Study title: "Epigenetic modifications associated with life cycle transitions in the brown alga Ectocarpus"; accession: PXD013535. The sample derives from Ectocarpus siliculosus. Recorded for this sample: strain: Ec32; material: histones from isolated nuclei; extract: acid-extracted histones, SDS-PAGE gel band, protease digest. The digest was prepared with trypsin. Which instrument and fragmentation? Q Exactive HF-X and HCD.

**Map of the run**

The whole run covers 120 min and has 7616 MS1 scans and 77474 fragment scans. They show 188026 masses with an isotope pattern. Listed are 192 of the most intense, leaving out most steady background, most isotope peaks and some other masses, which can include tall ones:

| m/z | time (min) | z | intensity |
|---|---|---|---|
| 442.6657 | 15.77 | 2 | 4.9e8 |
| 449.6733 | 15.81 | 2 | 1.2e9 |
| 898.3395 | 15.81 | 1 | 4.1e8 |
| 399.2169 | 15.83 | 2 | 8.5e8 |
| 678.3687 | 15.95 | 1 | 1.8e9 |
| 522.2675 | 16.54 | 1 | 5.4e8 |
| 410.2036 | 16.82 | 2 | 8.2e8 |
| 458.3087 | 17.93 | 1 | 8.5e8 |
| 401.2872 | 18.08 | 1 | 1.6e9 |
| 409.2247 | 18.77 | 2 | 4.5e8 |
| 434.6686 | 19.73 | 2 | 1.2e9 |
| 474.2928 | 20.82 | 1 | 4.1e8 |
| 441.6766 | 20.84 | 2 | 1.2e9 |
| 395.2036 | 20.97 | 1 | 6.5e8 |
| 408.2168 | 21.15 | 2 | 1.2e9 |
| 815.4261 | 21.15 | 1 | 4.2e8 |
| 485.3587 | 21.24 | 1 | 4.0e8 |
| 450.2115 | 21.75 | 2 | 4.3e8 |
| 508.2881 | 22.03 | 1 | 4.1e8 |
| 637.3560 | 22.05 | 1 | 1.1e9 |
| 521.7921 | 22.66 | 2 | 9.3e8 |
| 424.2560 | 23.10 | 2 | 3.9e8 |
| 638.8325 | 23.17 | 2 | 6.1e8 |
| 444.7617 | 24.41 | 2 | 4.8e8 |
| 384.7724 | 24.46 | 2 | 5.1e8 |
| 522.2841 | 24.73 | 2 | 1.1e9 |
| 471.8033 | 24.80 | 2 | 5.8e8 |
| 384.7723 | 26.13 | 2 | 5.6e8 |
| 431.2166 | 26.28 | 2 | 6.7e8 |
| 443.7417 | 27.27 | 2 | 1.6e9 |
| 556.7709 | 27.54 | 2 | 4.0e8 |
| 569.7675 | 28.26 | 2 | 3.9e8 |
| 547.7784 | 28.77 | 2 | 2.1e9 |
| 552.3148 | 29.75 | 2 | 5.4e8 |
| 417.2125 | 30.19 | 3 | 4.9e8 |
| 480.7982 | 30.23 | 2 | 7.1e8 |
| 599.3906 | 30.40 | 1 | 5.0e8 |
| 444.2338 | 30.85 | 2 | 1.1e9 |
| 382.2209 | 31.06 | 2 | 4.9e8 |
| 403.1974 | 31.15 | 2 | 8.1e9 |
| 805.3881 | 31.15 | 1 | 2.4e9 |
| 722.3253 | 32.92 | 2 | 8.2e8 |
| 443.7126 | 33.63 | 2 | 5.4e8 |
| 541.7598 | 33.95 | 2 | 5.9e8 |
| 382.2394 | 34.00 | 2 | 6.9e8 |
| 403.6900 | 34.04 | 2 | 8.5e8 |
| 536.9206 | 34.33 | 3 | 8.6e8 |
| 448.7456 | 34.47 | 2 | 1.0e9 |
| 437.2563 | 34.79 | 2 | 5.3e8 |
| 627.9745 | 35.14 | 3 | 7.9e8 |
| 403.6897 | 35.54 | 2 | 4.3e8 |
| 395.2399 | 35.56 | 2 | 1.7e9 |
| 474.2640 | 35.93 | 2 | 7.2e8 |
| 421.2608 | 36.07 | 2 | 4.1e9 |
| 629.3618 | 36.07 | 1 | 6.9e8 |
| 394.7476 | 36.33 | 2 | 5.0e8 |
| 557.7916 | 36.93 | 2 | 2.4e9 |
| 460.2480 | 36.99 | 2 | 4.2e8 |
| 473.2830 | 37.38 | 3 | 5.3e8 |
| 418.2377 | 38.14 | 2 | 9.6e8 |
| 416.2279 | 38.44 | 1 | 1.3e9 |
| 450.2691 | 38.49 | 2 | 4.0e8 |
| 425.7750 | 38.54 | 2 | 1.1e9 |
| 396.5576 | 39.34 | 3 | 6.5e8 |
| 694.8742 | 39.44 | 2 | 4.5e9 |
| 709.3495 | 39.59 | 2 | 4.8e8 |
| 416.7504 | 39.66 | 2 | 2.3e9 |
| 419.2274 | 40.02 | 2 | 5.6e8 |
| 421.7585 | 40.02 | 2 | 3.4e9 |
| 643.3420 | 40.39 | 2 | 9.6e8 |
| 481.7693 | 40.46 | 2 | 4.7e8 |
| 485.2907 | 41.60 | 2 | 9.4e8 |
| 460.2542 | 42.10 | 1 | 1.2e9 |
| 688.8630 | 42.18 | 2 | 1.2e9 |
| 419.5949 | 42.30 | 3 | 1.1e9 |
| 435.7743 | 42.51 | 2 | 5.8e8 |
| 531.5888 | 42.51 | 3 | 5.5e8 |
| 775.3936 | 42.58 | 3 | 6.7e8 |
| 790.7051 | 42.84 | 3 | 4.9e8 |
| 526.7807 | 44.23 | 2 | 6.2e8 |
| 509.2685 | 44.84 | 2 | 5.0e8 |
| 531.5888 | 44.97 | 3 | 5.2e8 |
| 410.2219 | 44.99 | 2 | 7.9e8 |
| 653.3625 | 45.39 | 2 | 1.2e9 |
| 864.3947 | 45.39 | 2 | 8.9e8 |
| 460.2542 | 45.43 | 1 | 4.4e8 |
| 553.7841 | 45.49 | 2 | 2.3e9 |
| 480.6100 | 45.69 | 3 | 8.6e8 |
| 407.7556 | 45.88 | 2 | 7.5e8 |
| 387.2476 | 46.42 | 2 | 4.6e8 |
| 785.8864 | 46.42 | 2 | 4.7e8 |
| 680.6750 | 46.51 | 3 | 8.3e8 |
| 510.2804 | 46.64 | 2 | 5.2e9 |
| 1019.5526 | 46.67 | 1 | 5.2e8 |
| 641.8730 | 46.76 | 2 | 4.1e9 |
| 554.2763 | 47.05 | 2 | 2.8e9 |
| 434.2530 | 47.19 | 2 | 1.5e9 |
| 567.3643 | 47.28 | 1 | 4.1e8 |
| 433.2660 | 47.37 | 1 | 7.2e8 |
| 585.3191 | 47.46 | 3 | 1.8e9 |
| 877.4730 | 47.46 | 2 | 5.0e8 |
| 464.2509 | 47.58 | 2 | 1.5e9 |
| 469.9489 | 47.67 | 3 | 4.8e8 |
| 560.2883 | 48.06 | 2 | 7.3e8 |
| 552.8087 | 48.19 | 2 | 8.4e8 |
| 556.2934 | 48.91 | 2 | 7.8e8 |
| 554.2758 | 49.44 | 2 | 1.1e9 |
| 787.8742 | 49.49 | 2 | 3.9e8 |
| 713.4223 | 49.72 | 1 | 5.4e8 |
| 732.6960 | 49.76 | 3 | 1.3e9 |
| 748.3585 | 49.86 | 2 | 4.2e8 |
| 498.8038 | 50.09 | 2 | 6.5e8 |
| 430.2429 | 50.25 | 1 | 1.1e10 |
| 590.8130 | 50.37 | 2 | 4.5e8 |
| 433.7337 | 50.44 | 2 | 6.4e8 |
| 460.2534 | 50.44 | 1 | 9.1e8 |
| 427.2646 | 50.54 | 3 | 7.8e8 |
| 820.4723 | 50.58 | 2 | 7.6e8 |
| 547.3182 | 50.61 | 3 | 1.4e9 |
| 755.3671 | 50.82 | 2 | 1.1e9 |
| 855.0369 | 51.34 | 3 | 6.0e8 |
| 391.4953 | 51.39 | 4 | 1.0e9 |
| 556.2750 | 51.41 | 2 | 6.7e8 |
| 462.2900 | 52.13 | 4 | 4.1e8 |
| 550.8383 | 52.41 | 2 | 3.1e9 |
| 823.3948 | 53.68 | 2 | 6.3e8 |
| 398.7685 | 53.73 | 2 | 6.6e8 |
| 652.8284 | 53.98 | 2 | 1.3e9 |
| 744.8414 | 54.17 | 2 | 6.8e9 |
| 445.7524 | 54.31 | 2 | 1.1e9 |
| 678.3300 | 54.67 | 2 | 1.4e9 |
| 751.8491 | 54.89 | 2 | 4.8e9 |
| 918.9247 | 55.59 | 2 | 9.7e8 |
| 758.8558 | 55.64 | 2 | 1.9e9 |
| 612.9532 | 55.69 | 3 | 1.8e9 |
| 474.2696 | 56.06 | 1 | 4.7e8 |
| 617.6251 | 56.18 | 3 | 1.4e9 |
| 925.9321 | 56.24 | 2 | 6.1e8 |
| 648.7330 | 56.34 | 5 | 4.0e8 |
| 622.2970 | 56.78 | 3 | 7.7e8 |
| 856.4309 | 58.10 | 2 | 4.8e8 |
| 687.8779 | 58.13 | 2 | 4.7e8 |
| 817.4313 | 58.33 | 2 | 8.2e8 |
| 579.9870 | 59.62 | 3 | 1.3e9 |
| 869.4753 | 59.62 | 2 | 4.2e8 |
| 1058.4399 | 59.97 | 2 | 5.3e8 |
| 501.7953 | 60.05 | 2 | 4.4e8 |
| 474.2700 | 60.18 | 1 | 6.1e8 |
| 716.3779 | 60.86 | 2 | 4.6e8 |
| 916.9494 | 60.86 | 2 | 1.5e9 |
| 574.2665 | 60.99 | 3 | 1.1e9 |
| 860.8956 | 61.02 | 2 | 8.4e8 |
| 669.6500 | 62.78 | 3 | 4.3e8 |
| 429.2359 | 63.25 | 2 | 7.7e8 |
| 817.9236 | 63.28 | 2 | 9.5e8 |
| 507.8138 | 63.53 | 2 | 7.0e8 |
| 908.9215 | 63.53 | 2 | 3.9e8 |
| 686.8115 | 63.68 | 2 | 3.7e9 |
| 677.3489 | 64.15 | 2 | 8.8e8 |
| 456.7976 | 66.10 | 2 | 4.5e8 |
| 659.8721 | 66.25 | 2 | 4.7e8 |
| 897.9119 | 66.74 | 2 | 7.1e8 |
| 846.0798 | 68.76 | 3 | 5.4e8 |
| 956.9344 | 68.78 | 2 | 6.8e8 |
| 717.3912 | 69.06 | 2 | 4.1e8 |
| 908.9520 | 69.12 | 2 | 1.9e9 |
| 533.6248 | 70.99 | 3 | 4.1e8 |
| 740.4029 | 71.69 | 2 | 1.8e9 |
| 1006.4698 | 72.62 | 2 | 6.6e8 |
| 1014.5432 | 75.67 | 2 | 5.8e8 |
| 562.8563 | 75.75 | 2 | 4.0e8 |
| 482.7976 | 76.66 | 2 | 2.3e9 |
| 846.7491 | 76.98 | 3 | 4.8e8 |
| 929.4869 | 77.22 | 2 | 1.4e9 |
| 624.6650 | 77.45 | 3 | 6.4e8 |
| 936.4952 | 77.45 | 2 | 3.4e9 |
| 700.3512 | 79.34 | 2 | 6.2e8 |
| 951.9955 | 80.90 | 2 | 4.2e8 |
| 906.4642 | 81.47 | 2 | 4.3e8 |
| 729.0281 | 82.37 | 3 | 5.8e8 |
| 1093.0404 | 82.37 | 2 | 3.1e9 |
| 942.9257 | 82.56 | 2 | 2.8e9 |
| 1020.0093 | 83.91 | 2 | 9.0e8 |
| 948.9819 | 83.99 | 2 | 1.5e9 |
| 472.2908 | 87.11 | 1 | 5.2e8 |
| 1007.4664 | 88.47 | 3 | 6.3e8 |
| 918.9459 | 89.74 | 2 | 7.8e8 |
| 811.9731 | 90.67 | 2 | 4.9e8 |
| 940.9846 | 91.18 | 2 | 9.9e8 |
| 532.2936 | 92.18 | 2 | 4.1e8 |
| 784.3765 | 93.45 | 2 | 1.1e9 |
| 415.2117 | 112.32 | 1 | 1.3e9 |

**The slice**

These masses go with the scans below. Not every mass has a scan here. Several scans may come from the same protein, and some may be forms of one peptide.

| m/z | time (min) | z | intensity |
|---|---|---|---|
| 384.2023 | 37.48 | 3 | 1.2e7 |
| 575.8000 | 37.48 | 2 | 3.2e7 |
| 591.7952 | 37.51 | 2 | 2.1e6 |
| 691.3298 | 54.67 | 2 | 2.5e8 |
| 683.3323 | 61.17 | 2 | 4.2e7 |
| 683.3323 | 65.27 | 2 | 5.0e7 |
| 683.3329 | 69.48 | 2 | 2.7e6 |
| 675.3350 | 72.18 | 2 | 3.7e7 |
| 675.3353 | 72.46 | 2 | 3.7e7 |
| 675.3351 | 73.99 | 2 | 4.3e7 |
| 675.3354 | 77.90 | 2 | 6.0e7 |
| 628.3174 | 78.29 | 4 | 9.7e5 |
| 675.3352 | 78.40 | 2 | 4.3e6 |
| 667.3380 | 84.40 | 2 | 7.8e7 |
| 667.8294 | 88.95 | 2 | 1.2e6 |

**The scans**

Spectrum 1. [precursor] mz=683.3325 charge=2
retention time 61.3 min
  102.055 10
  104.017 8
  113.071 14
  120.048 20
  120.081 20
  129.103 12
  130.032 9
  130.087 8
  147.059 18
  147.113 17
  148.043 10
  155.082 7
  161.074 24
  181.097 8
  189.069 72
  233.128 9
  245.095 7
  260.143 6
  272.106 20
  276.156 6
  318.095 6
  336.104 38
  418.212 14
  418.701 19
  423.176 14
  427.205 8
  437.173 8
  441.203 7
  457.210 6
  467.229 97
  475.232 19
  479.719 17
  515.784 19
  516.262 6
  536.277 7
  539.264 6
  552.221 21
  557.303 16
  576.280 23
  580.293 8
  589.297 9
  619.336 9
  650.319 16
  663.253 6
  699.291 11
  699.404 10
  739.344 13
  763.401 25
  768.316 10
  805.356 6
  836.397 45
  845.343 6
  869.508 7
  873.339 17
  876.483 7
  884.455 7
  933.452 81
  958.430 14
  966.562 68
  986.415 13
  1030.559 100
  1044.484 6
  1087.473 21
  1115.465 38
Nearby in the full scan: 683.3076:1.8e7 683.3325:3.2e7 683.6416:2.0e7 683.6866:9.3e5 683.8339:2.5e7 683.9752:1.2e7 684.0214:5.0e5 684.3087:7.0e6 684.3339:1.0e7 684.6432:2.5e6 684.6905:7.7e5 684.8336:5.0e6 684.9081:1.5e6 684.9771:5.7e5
Hits:
1. GMM[+15.9949]PGILNM[+15.9949]LEK - confident, 99%
Assignments:
  147.113 y1
  276.156 y2
  536.277 y4
  650.319 y5
  763.401 y6
  876.483 y7
  1030.559 y9
  515.784 y9 2+
  589.297 y10 2+
  189.069 b2
  336.104 b3
  129.103 y1-H2O
  130.087 y1-NH3
  699.404 y6-CH4SO
  869.508 y8-CH4SO
  966.562 y9-CH4SO
  557.303 y10-CH4SO 2+
  580.293 y10-H2O 2+
  272.106 b3-CH4SO
  318.095 b3-H2O
  539.264 b6-CH4SO
  161.074 a2
  102.055 imm(E)

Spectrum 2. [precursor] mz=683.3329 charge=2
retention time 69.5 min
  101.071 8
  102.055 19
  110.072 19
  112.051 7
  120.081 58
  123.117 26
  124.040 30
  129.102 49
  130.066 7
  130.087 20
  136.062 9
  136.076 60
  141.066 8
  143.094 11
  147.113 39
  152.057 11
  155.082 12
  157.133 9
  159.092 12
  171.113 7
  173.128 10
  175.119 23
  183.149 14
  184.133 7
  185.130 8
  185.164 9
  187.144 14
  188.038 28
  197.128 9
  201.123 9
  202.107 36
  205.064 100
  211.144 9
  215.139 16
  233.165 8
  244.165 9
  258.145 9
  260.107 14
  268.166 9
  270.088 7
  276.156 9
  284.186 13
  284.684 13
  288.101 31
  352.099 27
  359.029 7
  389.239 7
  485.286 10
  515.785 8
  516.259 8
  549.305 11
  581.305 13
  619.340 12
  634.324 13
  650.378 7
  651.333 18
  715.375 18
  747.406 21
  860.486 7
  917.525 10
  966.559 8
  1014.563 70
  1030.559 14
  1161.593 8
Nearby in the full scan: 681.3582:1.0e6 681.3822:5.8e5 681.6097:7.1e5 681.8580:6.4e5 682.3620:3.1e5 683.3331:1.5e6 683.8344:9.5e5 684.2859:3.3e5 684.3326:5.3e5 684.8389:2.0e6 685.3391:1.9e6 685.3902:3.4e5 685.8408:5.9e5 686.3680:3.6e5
Hits:
1. GM[+15.9949]M[+15.9949]PGILNMLEK - confident, 99%
Assignments:
  147.113 y1
  276.156 y2
  389.239 y3
  634.324 y5
  747.406 y6
  860.486 y7
  1014.563 y9
  1161.593 y10
  581.305 y10 2+
  205.064 b2
  352.099 b3
  129.102 y1-H2O
  130.087 y1-NH3
  258.145 y2-H2O
  549.305 y10-CH4SO 2+
  141.066 b2-CH4SO
  288.101 b3-CH4SO
  651.333 p-CH4SO 2+
  268.166 internal PGI
  102.055 imm(E)

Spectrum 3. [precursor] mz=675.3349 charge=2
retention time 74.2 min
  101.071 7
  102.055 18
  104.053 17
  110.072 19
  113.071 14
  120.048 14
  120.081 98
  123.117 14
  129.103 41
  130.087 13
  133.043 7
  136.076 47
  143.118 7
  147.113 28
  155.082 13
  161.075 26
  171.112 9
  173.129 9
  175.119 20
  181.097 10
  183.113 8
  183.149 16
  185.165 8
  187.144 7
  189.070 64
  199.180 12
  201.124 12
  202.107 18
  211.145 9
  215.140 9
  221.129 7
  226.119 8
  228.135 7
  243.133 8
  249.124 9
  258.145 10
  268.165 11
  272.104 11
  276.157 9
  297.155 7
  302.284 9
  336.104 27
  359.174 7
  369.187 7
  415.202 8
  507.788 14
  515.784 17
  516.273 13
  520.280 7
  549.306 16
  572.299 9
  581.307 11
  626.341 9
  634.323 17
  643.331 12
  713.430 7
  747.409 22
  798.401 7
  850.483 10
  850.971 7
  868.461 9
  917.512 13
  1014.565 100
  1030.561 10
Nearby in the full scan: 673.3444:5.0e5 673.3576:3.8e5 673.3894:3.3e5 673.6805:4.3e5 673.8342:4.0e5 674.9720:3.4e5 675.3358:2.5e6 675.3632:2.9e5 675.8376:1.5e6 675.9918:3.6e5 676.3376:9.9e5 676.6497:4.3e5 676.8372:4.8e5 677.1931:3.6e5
Against scan 1, the neutral mass is about 16.00 Da lighter. The peaks in common include scan 1's b2, b3, y1 and y2. Shifted by that mass, divided by the ion's charge: scan 1's y4 to 520.280, y5 to 634.323, y6 to 747.409, y9 to 1014.565, y9 2+ to 507.788.
Hits:
1. GMM[+15.9949]PGILNMLEK - confident, 99%
Assignments:
  147.113 y1
  276.157 y2
  520.280 y4
  634.323 y5
  747.409 y6
  917.512 y8
  1014.565 y9
  507.788 y9 2+
  581.307 y10 2+
  189.070 b2
  336.104 b3
  129.103 y1-H2O
  130.087 y1-NH3
  258.145 y2-H2O
  549.306 y10-CH4SO 2+
  572.299 y10-H2O 2+
  161.075 a2
  268.165 internal PGI
  359.174 internal LNM
  415.202 internal M[+15.9949]PGI
  102.055 imm(E)
  104.053 imm(M)

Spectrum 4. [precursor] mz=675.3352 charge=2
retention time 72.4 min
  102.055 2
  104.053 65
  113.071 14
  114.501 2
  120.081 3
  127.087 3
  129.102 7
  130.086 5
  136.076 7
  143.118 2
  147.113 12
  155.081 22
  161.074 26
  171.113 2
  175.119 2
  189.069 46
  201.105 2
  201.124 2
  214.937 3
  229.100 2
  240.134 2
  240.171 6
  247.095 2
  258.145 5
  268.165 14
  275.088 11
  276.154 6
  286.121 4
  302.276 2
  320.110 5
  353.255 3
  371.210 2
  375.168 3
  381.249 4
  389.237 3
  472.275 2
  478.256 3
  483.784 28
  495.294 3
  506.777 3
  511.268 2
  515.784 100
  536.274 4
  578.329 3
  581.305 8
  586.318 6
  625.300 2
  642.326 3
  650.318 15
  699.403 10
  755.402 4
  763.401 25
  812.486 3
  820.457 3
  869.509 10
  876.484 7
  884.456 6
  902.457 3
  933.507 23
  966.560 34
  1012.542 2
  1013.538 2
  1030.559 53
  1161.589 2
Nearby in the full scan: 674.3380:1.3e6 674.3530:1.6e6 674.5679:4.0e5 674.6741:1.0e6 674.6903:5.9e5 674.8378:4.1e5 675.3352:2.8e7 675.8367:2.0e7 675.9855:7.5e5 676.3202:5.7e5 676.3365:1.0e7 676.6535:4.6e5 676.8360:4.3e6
Same precursor as scan 3, but 2 min earlier. A modification may sit on another residue here, which would move the fragments between the two sites. The peaks in common include that scan's b2, y1, y2 and y10 2+.
Hits:
1. GMMPGILNM[+15.9949]LEK - confident, 99%
Assignments:
  147.113 y1
  276.154 y2
  389.237 y3
  536.274 y4
  650.318 y5
  763.401 y6
  876.484 y7
  933.507 y8
  1030.559 y9
  515.784 y9 2+
  581.305 y10 2+
  189.069 b2
  320.110 b3
  129.102 y1-H2O
  130.086 y1-NH3
  258.145 y2-H2O
  472.275 y4-CH4SO
  586.318 y5-CH4SO
  699.403 y6-CH4SO
  812.486 y7-CH4SO
  869.509 y8-CH4SO
  966.560 y9-CH4SO
  1012.542 y9-H2O
  1013.538 y9-NH3
  483.784 y9-CH4SO 2+
  506.777 y9-H2O 2+
  161.074 a2
  127.087 internal PG-CO
  143.118 internal GI-CO
  155.081 internal PG
  171.113 internal GI
  201.105 internal MP-CO
  229.100 internal MP
  268.165 internal PGI
  286.121 internal MPG
  375.168 internal LNM[+15.9949]
  381.249 internal PGIL
  495.294 internal PGILN
  642.326 internal PGILNM[+15.9949]
  102.055 imm(E)
  104.053 imm(M)

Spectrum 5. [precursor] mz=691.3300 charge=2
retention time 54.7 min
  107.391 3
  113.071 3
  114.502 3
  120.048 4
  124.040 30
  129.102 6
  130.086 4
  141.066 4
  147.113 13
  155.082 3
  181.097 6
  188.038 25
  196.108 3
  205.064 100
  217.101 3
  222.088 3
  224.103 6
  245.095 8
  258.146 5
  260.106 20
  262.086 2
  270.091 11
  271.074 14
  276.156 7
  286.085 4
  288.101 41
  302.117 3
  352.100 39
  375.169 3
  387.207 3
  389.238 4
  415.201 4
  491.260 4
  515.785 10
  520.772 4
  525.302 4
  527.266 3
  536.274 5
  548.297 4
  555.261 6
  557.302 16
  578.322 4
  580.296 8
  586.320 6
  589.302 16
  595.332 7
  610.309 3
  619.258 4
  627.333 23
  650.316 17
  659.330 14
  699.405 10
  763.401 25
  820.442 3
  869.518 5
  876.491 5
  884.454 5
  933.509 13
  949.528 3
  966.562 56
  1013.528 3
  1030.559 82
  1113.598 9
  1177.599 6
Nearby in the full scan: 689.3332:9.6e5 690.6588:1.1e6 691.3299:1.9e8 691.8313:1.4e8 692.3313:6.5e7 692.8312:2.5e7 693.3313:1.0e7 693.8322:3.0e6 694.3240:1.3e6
Relative to scan 2, this peptide measures about 15.99 Da heavier. The peaks in common include scan 2's b3, y1, y2 and y3. Shifted by that mass: that scan's y5 to 650.316, y6 to 763.401, y7 to 876.491, y9 to 1030.559.
Hits:
1. GMM[+31.9898]PGILNM[+15.9949]LEK - likely, 75%
2. GM[+31.9898]MPGILNM[+15.9949]LEK - unlikely, 10%
These differ only in where the modification sits.
Assignments for the first candidate:
  147.113 y1
  276.156 y2
  389.238 y3
  536.274 y4
  650.316 y5
  763.401 y6
  876.491 y7
  933.509 y8
  1030.559 y9
  515.785 y9 2+
  352.100 b3
  619.258 b6
  129.102 y1-H2O
  130.086 y1-NH3
  258.146 y2-H2O
  586.320 y5-CH4SO
  699.405 y6-CH4SO
  966.562 y9-CH4SO
  1013.528 y9-NH3
  659.330 p-CH4SO 2+
  375.169 internal LNM[+15.9949]

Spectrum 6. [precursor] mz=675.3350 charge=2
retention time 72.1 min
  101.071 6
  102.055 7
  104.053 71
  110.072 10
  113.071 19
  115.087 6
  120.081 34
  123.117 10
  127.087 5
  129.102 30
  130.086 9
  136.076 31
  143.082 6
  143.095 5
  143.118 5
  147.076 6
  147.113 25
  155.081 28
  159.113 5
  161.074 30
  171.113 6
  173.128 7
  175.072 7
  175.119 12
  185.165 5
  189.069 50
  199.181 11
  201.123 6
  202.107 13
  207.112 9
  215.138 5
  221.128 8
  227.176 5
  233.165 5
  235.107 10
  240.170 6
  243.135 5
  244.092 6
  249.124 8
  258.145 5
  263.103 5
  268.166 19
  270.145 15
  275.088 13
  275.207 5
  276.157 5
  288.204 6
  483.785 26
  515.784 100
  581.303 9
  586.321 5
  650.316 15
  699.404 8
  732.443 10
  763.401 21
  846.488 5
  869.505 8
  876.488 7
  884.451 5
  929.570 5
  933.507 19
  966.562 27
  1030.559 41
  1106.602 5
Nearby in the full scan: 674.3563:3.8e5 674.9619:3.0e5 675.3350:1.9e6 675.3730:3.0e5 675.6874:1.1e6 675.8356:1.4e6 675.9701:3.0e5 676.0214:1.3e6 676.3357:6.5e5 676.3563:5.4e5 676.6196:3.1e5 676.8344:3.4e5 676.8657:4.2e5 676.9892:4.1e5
Same precursor as scan 3, but 2 min earlier. A modification may sit on another residue here, which would move the fragments between the two sites. The peaks in common include scan 3's b2, y1, y2 and y10 2+.
Hits:
1. GMMPGILNM[+15.9949]LEK - confident, 99%
Assignments:
  147.113 y1
  276.157 y2
  650.316 y5
  763.401 y6
  876.488 y7
  933.507 y8
  1030.559 y9
  515.784 y9 2+
  581.303 y10 2+
  189.069 b2
  129.102 y1-H2O
  130.086 y1-NH3
  258.145 y2-H2O
  586.321 y5-CH4SO
  699.404 y6-CH4SO
  869.505 y8-CH4SO
  966.562 y9-CH4SO
  483.785 y9-CH4SO 2+
  161.074 a2
  127.087 internal PG-CO
  143.118 internal GI-CO
  155.081 internal PG
  171.113 internal GI
  199.181 internal IL-CO
  215.138 internal LE-CO
  227.176 internal IL
  243.135 internal LE
  268.166 internal PGI
  102.055 imm(E)
  104.053 imm(M)

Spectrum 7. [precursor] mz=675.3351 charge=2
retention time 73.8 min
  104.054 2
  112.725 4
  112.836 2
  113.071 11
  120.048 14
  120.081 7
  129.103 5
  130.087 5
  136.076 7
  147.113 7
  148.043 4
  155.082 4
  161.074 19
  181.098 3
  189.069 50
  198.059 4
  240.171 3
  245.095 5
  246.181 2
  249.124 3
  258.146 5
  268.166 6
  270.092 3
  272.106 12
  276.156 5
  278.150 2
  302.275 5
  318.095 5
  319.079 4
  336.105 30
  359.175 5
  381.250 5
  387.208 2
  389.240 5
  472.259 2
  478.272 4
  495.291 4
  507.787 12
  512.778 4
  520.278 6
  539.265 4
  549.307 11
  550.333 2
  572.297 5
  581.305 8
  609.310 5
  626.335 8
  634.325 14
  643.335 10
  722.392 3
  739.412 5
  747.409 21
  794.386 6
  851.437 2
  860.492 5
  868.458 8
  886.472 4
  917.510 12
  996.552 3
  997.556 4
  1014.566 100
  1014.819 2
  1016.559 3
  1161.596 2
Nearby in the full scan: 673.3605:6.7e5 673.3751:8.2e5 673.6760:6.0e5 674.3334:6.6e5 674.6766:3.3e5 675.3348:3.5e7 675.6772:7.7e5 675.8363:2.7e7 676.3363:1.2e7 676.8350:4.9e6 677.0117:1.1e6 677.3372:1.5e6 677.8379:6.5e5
The same precursor as scan 4. A modification may sit on another residue here, which would move the fragments between the two sites. Shared peaks include scan 4's b2, y1, y2, y3 and y10 2+.
Hits:
1. GMM[+15.9949]PGILNMLEK - confident, 99%
Assignments:
  147.113 y1
  276.156 y2
  389.240 y3
  520.278 y4
  634.325 y5
  747.409 y6
  860.492 y7
  917.510 y8
  1014.566 y9
  507.787 y9 2+
  1161.596 y10
  581.305 y10 2+
  189.069 b2
  336.105 b3
  129.103 y1-H2O
  130.087 y1-NH3
  258.146 y2-H2O
  996.552 y9-H2O
  549.307 y10-CH4SO 2+
  572.297 y10-H2O 2+
  272.106 b3-CH4SO
  318.095 b3-H2O
  539.265 b6-CH4SO
  161.074 a2
  643.335 p-CH4SO 2+
  155.082 internal PG
  245.095 internal M[+15.9949]P
  268.166 internal PGI
  359.175 internal LNM
  381.250 internal PGIL
  472.259 internal ILNM
  495.291 internal PGILN
  626.335 internal PGILNM
  104.054 imm(M)

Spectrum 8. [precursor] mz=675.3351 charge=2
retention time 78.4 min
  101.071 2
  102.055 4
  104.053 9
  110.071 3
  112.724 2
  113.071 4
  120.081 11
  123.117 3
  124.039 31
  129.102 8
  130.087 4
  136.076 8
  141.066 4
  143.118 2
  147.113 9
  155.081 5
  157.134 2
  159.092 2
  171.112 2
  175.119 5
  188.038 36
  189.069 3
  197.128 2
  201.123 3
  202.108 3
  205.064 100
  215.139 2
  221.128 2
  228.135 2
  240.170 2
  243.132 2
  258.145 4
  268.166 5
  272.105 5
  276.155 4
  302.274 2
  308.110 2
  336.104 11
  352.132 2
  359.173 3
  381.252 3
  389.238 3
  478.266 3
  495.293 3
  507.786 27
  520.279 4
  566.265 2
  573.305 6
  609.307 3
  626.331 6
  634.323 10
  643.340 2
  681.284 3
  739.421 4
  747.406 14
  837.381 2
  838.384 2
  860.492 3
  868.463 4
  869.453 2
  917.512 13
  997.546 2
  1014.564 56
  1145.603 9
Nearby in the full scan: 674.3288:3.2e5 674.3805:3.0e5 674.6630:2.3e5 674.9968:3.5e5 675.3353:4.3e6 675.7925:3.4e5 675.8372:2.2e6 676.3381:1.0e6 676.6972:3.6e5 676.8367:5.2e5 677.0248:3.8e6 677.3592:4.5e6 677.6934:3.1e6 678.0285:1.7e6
Same precursor as scan 7, but 5 min later. A modification may sit on another residue here, which would move the fragments between the two sites. Shared peaks include that scan's y3, y4, y5, y6, y7, y8, y9 and y9 2+.
Hits:
1. GM[+15.9949]MPGILNMLEK - confident, 99%
Assignments:
  147.113 y1
  276.155 y2
  389.238 y3
  520.279 y4
  634.323 y5
  747.406 y6
  860.492 y7
  917.512 y8
  1014.564 y9
  507.786 y9 2+
  1145.603 y10
  573.305 y10 2+
  205.064 b2
  336.104 b3
  129.102 y1-H2O
  130.087 y1-NH3
  258.145 y2-H2O
  997.546 y9-NH3
  141.066 b2-CH4SO
  272.105 b3-CH4SO
  308.110 a3
  143.118 internal GI-CO
  155.081 internal PG
  171.112 internal GI
  215.139 internal LE-CO
  228.135 internal LN
  243.132 internal LE
  268.166 internal PGI
  359.173 internal LNM
  381.252 internal PGIL
  495.293 internal PGILN
  626.331 internal PGILNM
  102.055 imm(E)
  104.053 imm(M)

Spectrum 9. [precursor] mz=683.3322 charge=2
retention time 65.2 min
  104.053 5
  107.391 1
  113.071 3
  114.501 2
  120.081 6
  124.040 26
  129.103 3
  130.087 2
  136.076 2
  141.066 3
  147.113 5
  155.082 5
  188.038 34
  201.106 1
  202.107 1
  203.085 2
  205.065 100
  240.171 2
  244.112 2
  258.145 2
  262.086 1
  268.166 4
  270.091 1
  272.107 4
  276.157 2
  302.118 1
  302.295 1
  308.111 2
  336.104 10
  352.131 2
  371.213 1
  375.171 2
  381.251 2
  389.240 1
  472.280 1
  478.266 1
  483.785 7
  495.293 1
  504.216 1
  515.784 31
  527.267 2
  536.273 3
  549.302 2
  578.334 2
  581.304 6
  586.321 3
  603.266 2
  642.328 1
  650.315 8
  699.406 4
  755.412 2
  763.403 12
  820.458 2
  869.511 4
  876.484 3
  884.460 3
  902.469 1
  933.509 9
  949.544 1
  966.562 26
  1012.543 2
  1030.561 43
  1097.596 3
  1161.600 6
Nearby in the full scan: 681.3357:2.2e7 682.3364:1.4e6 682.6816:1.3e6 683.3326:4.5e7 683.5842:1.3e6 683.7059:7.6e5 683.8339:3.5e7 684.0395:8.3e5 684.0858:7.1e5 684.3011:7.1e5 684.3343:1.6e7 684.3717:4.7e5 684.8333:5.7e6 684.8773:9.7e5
Same precursor as scan 1, but 4 min later. A modification may sit on another residue here, which would move the fragments between the two sites. Recurring here: scan 1's y1, y2, y4, y5, y6, y7, y9 and y9 2+.
Hits:
1. GM[+15.9949]MPGILNM[+15.9949]LEK - confident, 99%
Assignments:
  147.113 y1
  276.157 y2
  389.240 y3
  536.273 y4
  650.315 y5
  763.403 y6
  876.484 y7
  933.509 y8
  1030.561 y9
  515.784 y9 2+
  1161.600 y10
  581.304 y10 2+
  205.065 b2
  336.104 b3
  603.266 b6
  129.103 y1-H2O
  130.087 y1-NH3
  258.145 y2-H2O
  472.280 y4-CH4SO
  586.321 y5-CH4SO
  699.406 y6-CH4SO
  869.511 y8-CH4SO
  966.562 y9-CH4SO
  1012.543 y9-H2O
  483.785 y9-CH4SO 2+
  1097.596 y10-CH4SO
  549.302 y10-CH4SO 2+
  141.066 b2-CH4SO
  272.107 b3-CH4SO
  308.111 a3
  155.082 internal PG
  262.086 internal NM[+15.9949]
  268.166 internal PGI
  375.171 internal LNM[+15.9949]
  381.251 internal PGIL
  495.293 internal PGILN
  504.216 internal NM[+15.9949]LE
  642.328 internal PGILNM[+15.9949]
  104.053 imm(M)

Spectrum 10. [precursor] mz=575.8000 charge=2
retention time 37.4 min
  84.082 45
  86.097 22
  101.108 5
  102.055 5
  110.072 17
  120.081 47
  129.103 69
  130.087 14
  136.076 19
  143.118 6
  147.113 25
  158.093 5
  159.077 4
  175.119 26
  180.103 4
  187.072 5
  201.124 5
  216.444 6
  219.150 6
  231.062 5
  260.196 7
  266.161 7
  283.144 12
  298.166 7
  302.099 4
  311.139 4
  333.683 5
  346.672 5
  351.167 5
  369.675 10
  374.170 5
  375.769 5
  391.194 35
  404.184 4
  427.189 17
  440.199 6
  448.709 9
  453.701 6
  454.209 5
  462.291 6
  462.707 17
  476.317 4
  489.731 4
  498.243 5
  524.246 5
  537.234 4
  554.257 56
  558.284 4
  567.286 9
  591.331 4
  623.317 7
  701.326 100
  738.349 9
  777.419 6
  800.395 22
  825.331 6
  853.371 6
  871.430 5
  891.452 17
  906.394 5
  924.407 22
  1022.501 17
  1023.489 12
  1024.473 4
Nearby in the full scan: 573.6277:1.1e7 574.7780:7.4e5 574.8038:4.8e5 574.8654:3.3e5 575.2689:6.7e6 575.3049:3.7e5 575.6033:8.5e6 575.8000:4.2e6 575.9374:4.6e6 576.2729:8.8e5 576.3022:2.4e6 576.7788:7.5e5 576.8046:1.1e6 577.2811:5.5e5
Hits:
1. KMNWETTLK - confident, 99%
Assignments:
  147.113 y1
  260.196 y2
  462.291 y4
  591.331 y5
  777.419 y6
  891.452 y7
  1022.501 y8
  129.103 y1-H2O
  130.087 y1-NH3
  101.108 a1
  567.286 p-NH3 2+
  84.082 imm(K-NH3)
  86.097 imm(L/I)
  102.055 imm(E)
Probably mixed in: HKEEVDDAVFYSER, 3+, precursor 575.27. Ions: y1 175.119, b2 266.161, y3 391.194, b4 524.246, y4 554.257, b5 623.317, y5 701.326, y6 800.395, b7 853.371, y7 871.430, b8 924.407

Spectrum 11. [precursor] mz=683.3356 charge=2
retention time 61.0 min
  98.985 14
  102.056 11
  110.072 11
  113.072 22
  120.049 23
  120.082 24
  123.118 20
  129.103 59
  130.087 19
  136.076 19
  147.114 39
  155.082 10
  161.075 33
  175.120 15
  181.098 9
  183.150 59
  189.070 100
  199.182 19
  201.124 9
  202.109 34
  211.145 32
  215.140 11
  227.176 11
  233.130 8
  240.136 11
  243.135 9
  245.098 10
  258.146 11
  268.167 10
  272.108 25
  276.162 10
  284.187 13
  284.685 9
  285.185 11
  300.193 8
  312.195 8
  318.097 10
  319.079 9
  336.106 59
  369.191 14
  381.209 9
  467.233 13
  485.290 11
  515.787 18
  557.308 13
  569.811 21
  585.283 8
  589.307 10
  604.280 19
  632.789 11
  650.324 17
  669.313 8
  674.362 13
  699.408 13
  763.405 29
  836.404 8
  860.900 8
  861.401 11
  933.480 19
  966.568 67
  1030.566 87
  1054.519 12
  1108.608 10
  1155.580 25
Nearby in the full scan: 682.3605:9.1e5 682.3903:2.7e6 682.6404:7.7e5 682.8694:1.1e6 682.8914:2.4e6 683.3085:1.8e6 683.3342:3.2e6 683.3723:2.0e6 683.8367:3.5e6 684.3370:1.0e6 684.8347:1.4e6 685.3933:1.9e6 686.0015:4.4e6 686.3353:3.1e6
Same precursor as scan 1 and at about the same time. Shared peaks include scan 1's b2, b3, y1, y5, y6, y9, y9 2+ and y10 2+.
Hits:
1. GMM[+15.9949]PGILNM[+15.9949]LEK - probable, 90%
Assignments:
  147.114 y1
  650.324 y5
  763.405 y6
  1030.566 y9
  515.787 y9 2+
  589.307 y10 2+
  189.070 b2
  336.106 b3
  129.103 y1-H2O
  130.087 y1-NH3
  258.146 y2-H2O
  699.408 y6-CH4SO
  966.568 y9-CH4SO
  557.308 y10-CH4SO 2+
  272.108 b3-CH4SO
  318.097 b3-H2O
  161.075 a2
  268.167 internal PGI
  102.056 imm(E)

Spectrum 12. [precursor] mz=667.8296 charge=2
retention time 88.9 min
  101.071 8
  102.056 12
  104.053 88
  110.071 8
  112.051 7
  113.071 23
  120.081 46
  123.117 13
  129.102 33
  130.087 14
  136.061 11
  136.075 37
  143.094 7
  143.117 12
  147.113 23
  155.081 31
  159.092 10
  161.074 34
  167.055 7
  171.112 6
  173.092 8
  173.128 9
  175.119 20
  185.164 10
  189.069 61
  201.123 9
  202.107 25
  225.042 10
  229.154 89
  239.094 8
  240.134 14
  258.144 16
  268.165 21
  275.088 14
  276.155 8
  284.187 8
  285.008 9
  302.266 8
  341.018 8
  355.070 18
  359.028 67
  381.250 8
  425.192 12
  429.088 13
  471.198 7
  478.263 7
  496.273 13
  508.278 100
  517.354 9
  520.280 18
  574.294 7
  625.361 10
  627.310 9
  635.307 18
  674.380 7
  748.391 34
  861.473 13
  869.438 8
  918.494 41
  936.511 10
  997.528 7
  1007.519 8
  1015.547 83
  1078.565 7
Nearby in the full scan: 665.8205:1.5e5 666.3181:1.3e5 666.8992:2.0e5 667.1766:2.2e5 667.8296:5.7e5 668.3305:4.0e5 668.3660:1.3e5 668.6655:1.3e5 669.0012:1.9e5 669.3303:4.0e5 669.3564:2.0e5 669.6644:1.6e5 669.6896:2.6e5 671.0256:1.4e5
Compared with scan 3, this peptide measures about 15.01 Da lighter. The peaks in common include that scan's b2, y1, y2 and y4.
Hits:
1. GMMPGILN[+0.9840]MLEK - confident, 99%
Assignments:
  147.113 y1
  276.155 y2
  520.280 y4
  635.307 y5
  748.391 y6
  861.473 y7
  918.494 y8
  1015.547 y9
  508.278 y9 2+
  189.069 b2
  129.102 y1-H2O
  130.087 y1-NH3
  258.144 y2-H2O
  161.074 a2
  143.117 internal GI-CO
  155.081 internal PG
  171.112 internal GI
  268.165 internal PGI
  381.250 internal PGIL
  496.273 internal PGILN[+0.9840]
  102.056 imm(E)
  104.053 imm(M)

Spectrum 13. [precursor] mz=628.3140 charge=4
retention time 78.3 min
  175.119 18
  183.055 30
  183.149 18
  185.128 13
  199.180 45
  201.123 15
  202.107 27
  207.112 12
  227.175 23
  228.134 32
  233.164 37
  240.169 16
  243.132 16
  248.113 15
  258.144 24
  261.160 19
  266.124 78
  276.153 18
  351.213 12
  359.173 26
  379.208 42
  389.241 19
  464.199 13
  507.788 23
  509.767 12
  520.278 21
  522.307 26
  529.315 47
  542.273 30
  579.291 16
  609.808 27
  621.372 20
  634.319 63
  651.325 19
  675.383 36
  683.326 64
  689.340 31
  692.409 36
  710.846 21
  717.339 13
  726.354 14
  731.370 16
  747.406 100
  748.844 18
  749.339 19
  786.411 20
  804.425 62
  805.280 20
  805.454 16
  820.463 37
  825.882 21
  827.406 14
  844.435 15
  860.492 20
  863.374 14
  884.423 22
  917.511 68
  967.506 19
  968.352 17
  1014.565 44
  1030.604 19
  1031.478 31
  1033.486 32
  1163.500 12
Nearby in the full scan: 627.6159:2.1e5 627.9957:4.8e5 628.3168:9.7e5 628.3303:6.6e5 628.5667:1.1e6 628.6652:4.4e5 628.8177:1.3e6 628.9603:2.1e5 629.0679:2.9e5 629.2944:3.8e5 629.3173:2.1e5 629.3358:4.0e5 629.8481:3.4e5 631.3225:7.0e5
Against scan 2, this peptide measures about 1144.58 Da heavier. Recurring here: scan 2's y2, y3, y5, y6, y7 and y9.
Hits:
1. GAHIYFC[+71.0371]GLKGM[+15.9949]MPGILNMLEK - likely, 70%
Assignments:
  276.153 y2
  389.241 y3
  520.278 y4
  634.319 y5
  747.406 y6
  860.492 y7
  917.511 y8
  1014.565 y9
  507.788 y9 2+
  266.124 b3
  379.208 b4
  542.273 b5
  689.340 b6
  1033.486 b9
  609.808 b11 2+
  683.326 b12 2+
  748.844 b13 2+
  825.882 b15 2+
  258.144 y2-H2O
  248.113 b3-H2O
  351.213 a4
  199.180 internal IL-CO
  227.175 internal IL
  228.134 internal LN
  243.132 internal LE
  359.173 internal LNM
  464.199 internal KGM[+15.9949]M

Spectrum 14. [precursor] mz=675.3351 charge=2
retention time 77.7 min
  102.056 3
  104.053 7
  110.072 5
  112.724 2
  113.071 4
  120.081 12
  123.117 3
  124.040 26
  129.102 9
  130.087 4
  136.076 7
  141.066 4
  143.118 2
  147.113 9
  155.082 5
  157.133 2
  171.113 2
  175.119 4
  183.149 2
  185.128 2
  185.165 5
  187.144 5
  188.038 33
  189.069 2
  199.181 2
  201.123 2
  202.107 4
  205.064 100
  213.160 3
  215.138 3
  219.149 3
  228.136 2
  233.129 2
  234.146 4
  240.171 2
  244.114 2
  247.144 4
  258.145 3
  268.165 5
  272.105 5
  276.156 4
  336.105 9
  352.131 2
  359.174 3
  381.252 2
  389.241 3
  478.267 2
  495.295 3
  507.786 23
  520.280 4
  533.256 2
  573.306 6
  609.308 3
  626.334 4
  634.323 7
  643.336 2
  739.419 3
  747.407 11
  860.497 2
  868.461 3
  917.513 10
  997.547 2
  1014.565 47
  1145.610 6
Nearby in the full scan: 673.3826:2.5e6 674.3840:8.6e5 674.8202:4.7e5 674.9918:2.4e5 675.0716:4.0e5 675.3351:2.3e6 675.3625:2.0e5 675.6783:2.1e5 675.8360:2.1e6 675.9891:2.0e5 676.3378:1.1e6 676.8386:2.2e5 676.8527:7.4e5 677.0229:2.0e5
Same precursor as scan 7, but 4 min later. A modification may sit on another residue here, which would move the fragments between the two sites. Recurring here: that scan's y3, y4, y5, y6, y7, y8, y9 and y9 2+.
Hits:
1. GM[+15.9949]MPGILNMLEK - confident, 99%
Assignments:
  147.113 y1
  276.156 y2
  389.241 y3
  520.280 y4
  634.323 y5
  747.407 y6
  860.497 y7
  917.513 y8
  1014.565 y9
  507.786 y9 2+
  1145.610 y10
  573.306 y10 2+
  205.064 b2
  336.105 b3
  129.102 y1-H2O
  130.087 y1-NH3
  258.145 y2-H2O
  997.547 y9-NH3
  141.066 b2-CH4SO
  272.105 b3-CH4SO
  643.336 p-CH4SO 2+
  143.118 internal GI-CO
  155.082 internal PG
  171.113 internal GI
  228.136 internal LN
  268.165 internal PGI
  359.174 internal LNM
  381.252 internal PGIL
  495.295 internal PGILN
  626.334 internal PGILNM
  102.056 imm(E)
  104.053 imm(M)

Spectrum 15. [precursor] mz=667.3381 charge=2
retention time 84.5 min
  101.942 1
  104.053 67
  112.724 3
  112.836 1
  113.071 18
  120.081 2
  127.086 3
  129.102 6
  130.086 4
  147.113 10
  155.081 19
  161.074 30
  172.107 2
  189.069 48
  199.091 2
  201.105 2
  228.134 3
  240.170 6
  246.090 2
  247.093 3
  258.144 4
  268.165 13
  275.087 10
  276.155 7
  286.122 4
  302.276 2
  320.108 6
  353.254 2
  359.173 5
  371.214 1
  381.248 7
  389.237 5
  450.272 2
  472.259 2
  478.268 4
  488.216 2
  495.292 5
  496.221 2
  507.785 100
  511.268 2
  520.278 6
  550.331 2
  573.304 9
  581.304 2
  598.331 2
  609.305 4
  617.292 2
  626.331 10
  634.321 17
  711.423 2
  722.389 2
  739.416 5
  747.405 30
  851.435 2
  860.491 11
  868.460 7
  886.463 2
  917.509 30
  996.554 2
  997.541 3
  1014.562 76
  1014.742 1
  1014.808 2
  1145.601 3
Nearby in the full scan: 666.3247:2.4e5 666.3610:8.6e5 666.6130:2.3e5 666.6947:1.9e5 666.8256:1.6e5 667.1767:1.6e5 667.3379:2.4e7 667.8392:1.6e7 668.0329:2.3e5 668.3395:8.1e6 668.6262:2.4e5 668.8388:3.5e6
Relative to scan 12, the neutral mass is about 0.98 Da lighter. Shared peaks include that scan's b2, y1, y2 and y4. Moved by the same mass: scan 12's y5 to 634.321, y6 to 747.405, y7 to 860.491, y8 to 917.509, y9 to 1014.562.
Hits:
1. GMMPGILNMLEK - confident, 99%
Assignments:
  147.113 y1
  276.155 y2
  389.237 y3
  520.278 y4
  634.321 y5
  747.405 y6
  860.491 y7
  917.509 y8
  1014.562 y9
  507.785 y9 2+
  1145.601 y10
  573.304 y10 2+
  189.069 b2
  320.108 b3
  129.102 y1-H2O
  130.086 y1-NH3
  258.144 y2-H2O
  617.292 y5-NH3
  996.554 y9-H2O
  997.541 y9-NH3
  161.074 a2
  127.086 internal PG-CO
  155.081 internal PG
  228.134 internal LN
  246.090 internal NM
  268.165 internal PGI
  286.122 internal MPG
  359.173 internal LNM
  381.248 internal PGIL
  472.259 internal ILNM
  488.216 internal NMLE
  495.292 internal PGILN
  626.331 internal PGILNM
  104.053 imm(M)

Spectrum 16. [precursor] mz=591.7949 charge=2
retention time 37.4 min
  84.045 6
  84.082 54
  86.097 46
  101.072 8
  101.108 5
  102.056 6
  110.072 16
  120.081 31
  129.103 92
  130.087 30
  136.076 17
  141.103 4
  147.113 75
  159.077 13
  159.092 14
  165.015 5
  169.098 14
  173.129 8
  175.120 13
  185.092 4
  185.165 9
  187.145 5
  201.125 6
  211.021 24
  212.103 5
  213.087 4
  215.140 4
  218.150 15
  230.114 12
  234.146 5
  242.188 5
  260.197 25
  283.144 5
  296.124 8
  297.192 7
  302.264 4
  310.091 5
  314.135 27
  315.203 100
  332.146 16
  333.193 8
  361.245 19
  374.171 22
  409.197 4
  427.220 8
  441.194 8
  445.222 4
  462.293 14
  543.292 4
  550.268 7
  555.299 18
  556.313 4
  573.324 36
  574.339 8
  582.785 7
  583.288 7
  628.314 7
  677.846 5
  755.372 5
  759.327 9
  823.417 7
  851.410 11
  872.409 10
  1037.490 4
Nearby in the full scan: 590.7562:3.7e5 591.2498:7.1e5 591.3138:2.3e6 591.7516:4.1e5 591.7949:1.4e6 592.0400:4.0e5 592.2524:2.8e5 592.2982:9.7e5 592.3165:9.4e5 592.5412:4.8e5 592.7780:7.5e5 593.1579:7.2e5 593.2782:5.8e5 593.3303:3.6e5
Hits:
1. KMNW[+31.9898]ETTLK - possible, 45%
2. KM[+31.9898]NWETTLK - possible, 40%
These differ only in where the modification sits.
Assignments for the first candidate:
  147.113 y1
  260.197 y2
  361.245 y3
  462.293 y4
  129.103 y1-H2O
  130.087 y1-NH3
  242.188 y2-H2O
  573.324 y5-H2O
  101.108 a1
  582.785 p-H2O 2+
  583.288 p-NH3 2+
  314.135 internal ETT-H2O
  332.146 internal ETT
  84.045 imm(E-H2O)
  84.082 imm(K-NH3)
  86.097 imm(L/I)
  102.056 imm(E)
  159.092 imm(W)

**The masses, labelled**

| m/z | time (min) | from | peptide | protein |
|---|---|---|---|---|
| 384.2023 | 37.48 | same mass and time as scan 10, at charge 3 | KMNWETTLK | ferredoxin--NADP(+) reductase (D8LCX8) |
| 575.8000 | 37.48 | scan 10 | KMNWETTLK | ferredoxin--NADP(+) reductase (D8LCX8) |
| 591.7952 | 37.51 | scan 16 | KMNW[+31.9898]ETTLK (site uncertain) | ferredoxin--NADP(+) reductase (D8LCX8) |
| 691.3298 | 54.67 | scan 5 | GMM[+31.9898]PGILNM[+15.9949]LEK (site uncertain) | ferredoxin--NADP(+) reductase (D8LCX8) |
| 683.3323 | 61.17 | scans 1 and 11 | GMM[+15.9949]PGILNM[+15.9949]LEK | ferredoxin--NADP(+) reductase (D8LCX8) |
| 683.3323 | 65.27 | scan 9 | GM[+15.9949]MPGILNM[+15.9949]LEK | ferredoxin--NADP(+) reductase (D8LCX8) |
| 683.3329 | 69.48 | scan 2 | GM[+15.9949]M[+15.9949]PGILNMLEK | ferredoxin--NADP(+) reductase (D8LCX8) |
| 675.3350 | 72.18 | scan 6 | GMMPGILNM[+15.9949]LEK | ferredoxin--NADP(+) reductase (D8LCX8) |
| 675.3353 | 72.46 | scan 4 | GMMPGILNM[+15.9949]LEK | ferredoxin--NADP(+) reductase (D8LCX8) |
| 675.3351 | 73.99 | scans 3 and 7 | GMM[+15.9949]PGILNMLEK | ferredoxin--NADP(+) reductase (D8LCX8) |
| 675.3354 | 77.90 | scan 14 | GM[+15.9949]MPGILNMLEK | ferredoxin--NADP(+) reductase (D8LCX8) |
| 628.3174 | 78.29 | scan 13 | GAHIYFC[+71.0371]GLKGM[+15.9949]MPGILNMLEK (uncertain) | ferredoxin--NADP(+) reductase (D8LCX8), if the peptide is right |
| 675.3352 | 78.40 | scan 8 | GM[+15.9949]MPGILNMLEK | ferredoxin--NADP(+) reductase (D8LCX8) |
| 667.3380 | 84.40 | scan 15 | GMMPGILNMLEK | ferredoxin--NADP(+) reductase (D8LCX8) |
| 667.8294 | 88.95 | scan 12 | GMMPGILN[+0.9840]MLEK | ferredoxin--NADP(+) reductase (D8LCX8) |

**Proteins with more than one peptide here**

- Scans 1, 2, 3, 4, 5, 6, 7, 8, 9, 10, 11, 12, 14, 15 and 16: 2 peptides of ferredoxin--NADP(+) reductase (Esi_0112_0005, D8LCX8). These scans cover residues 347-358 and 364-372 of its 414 residues. Scan 13 may belong here too.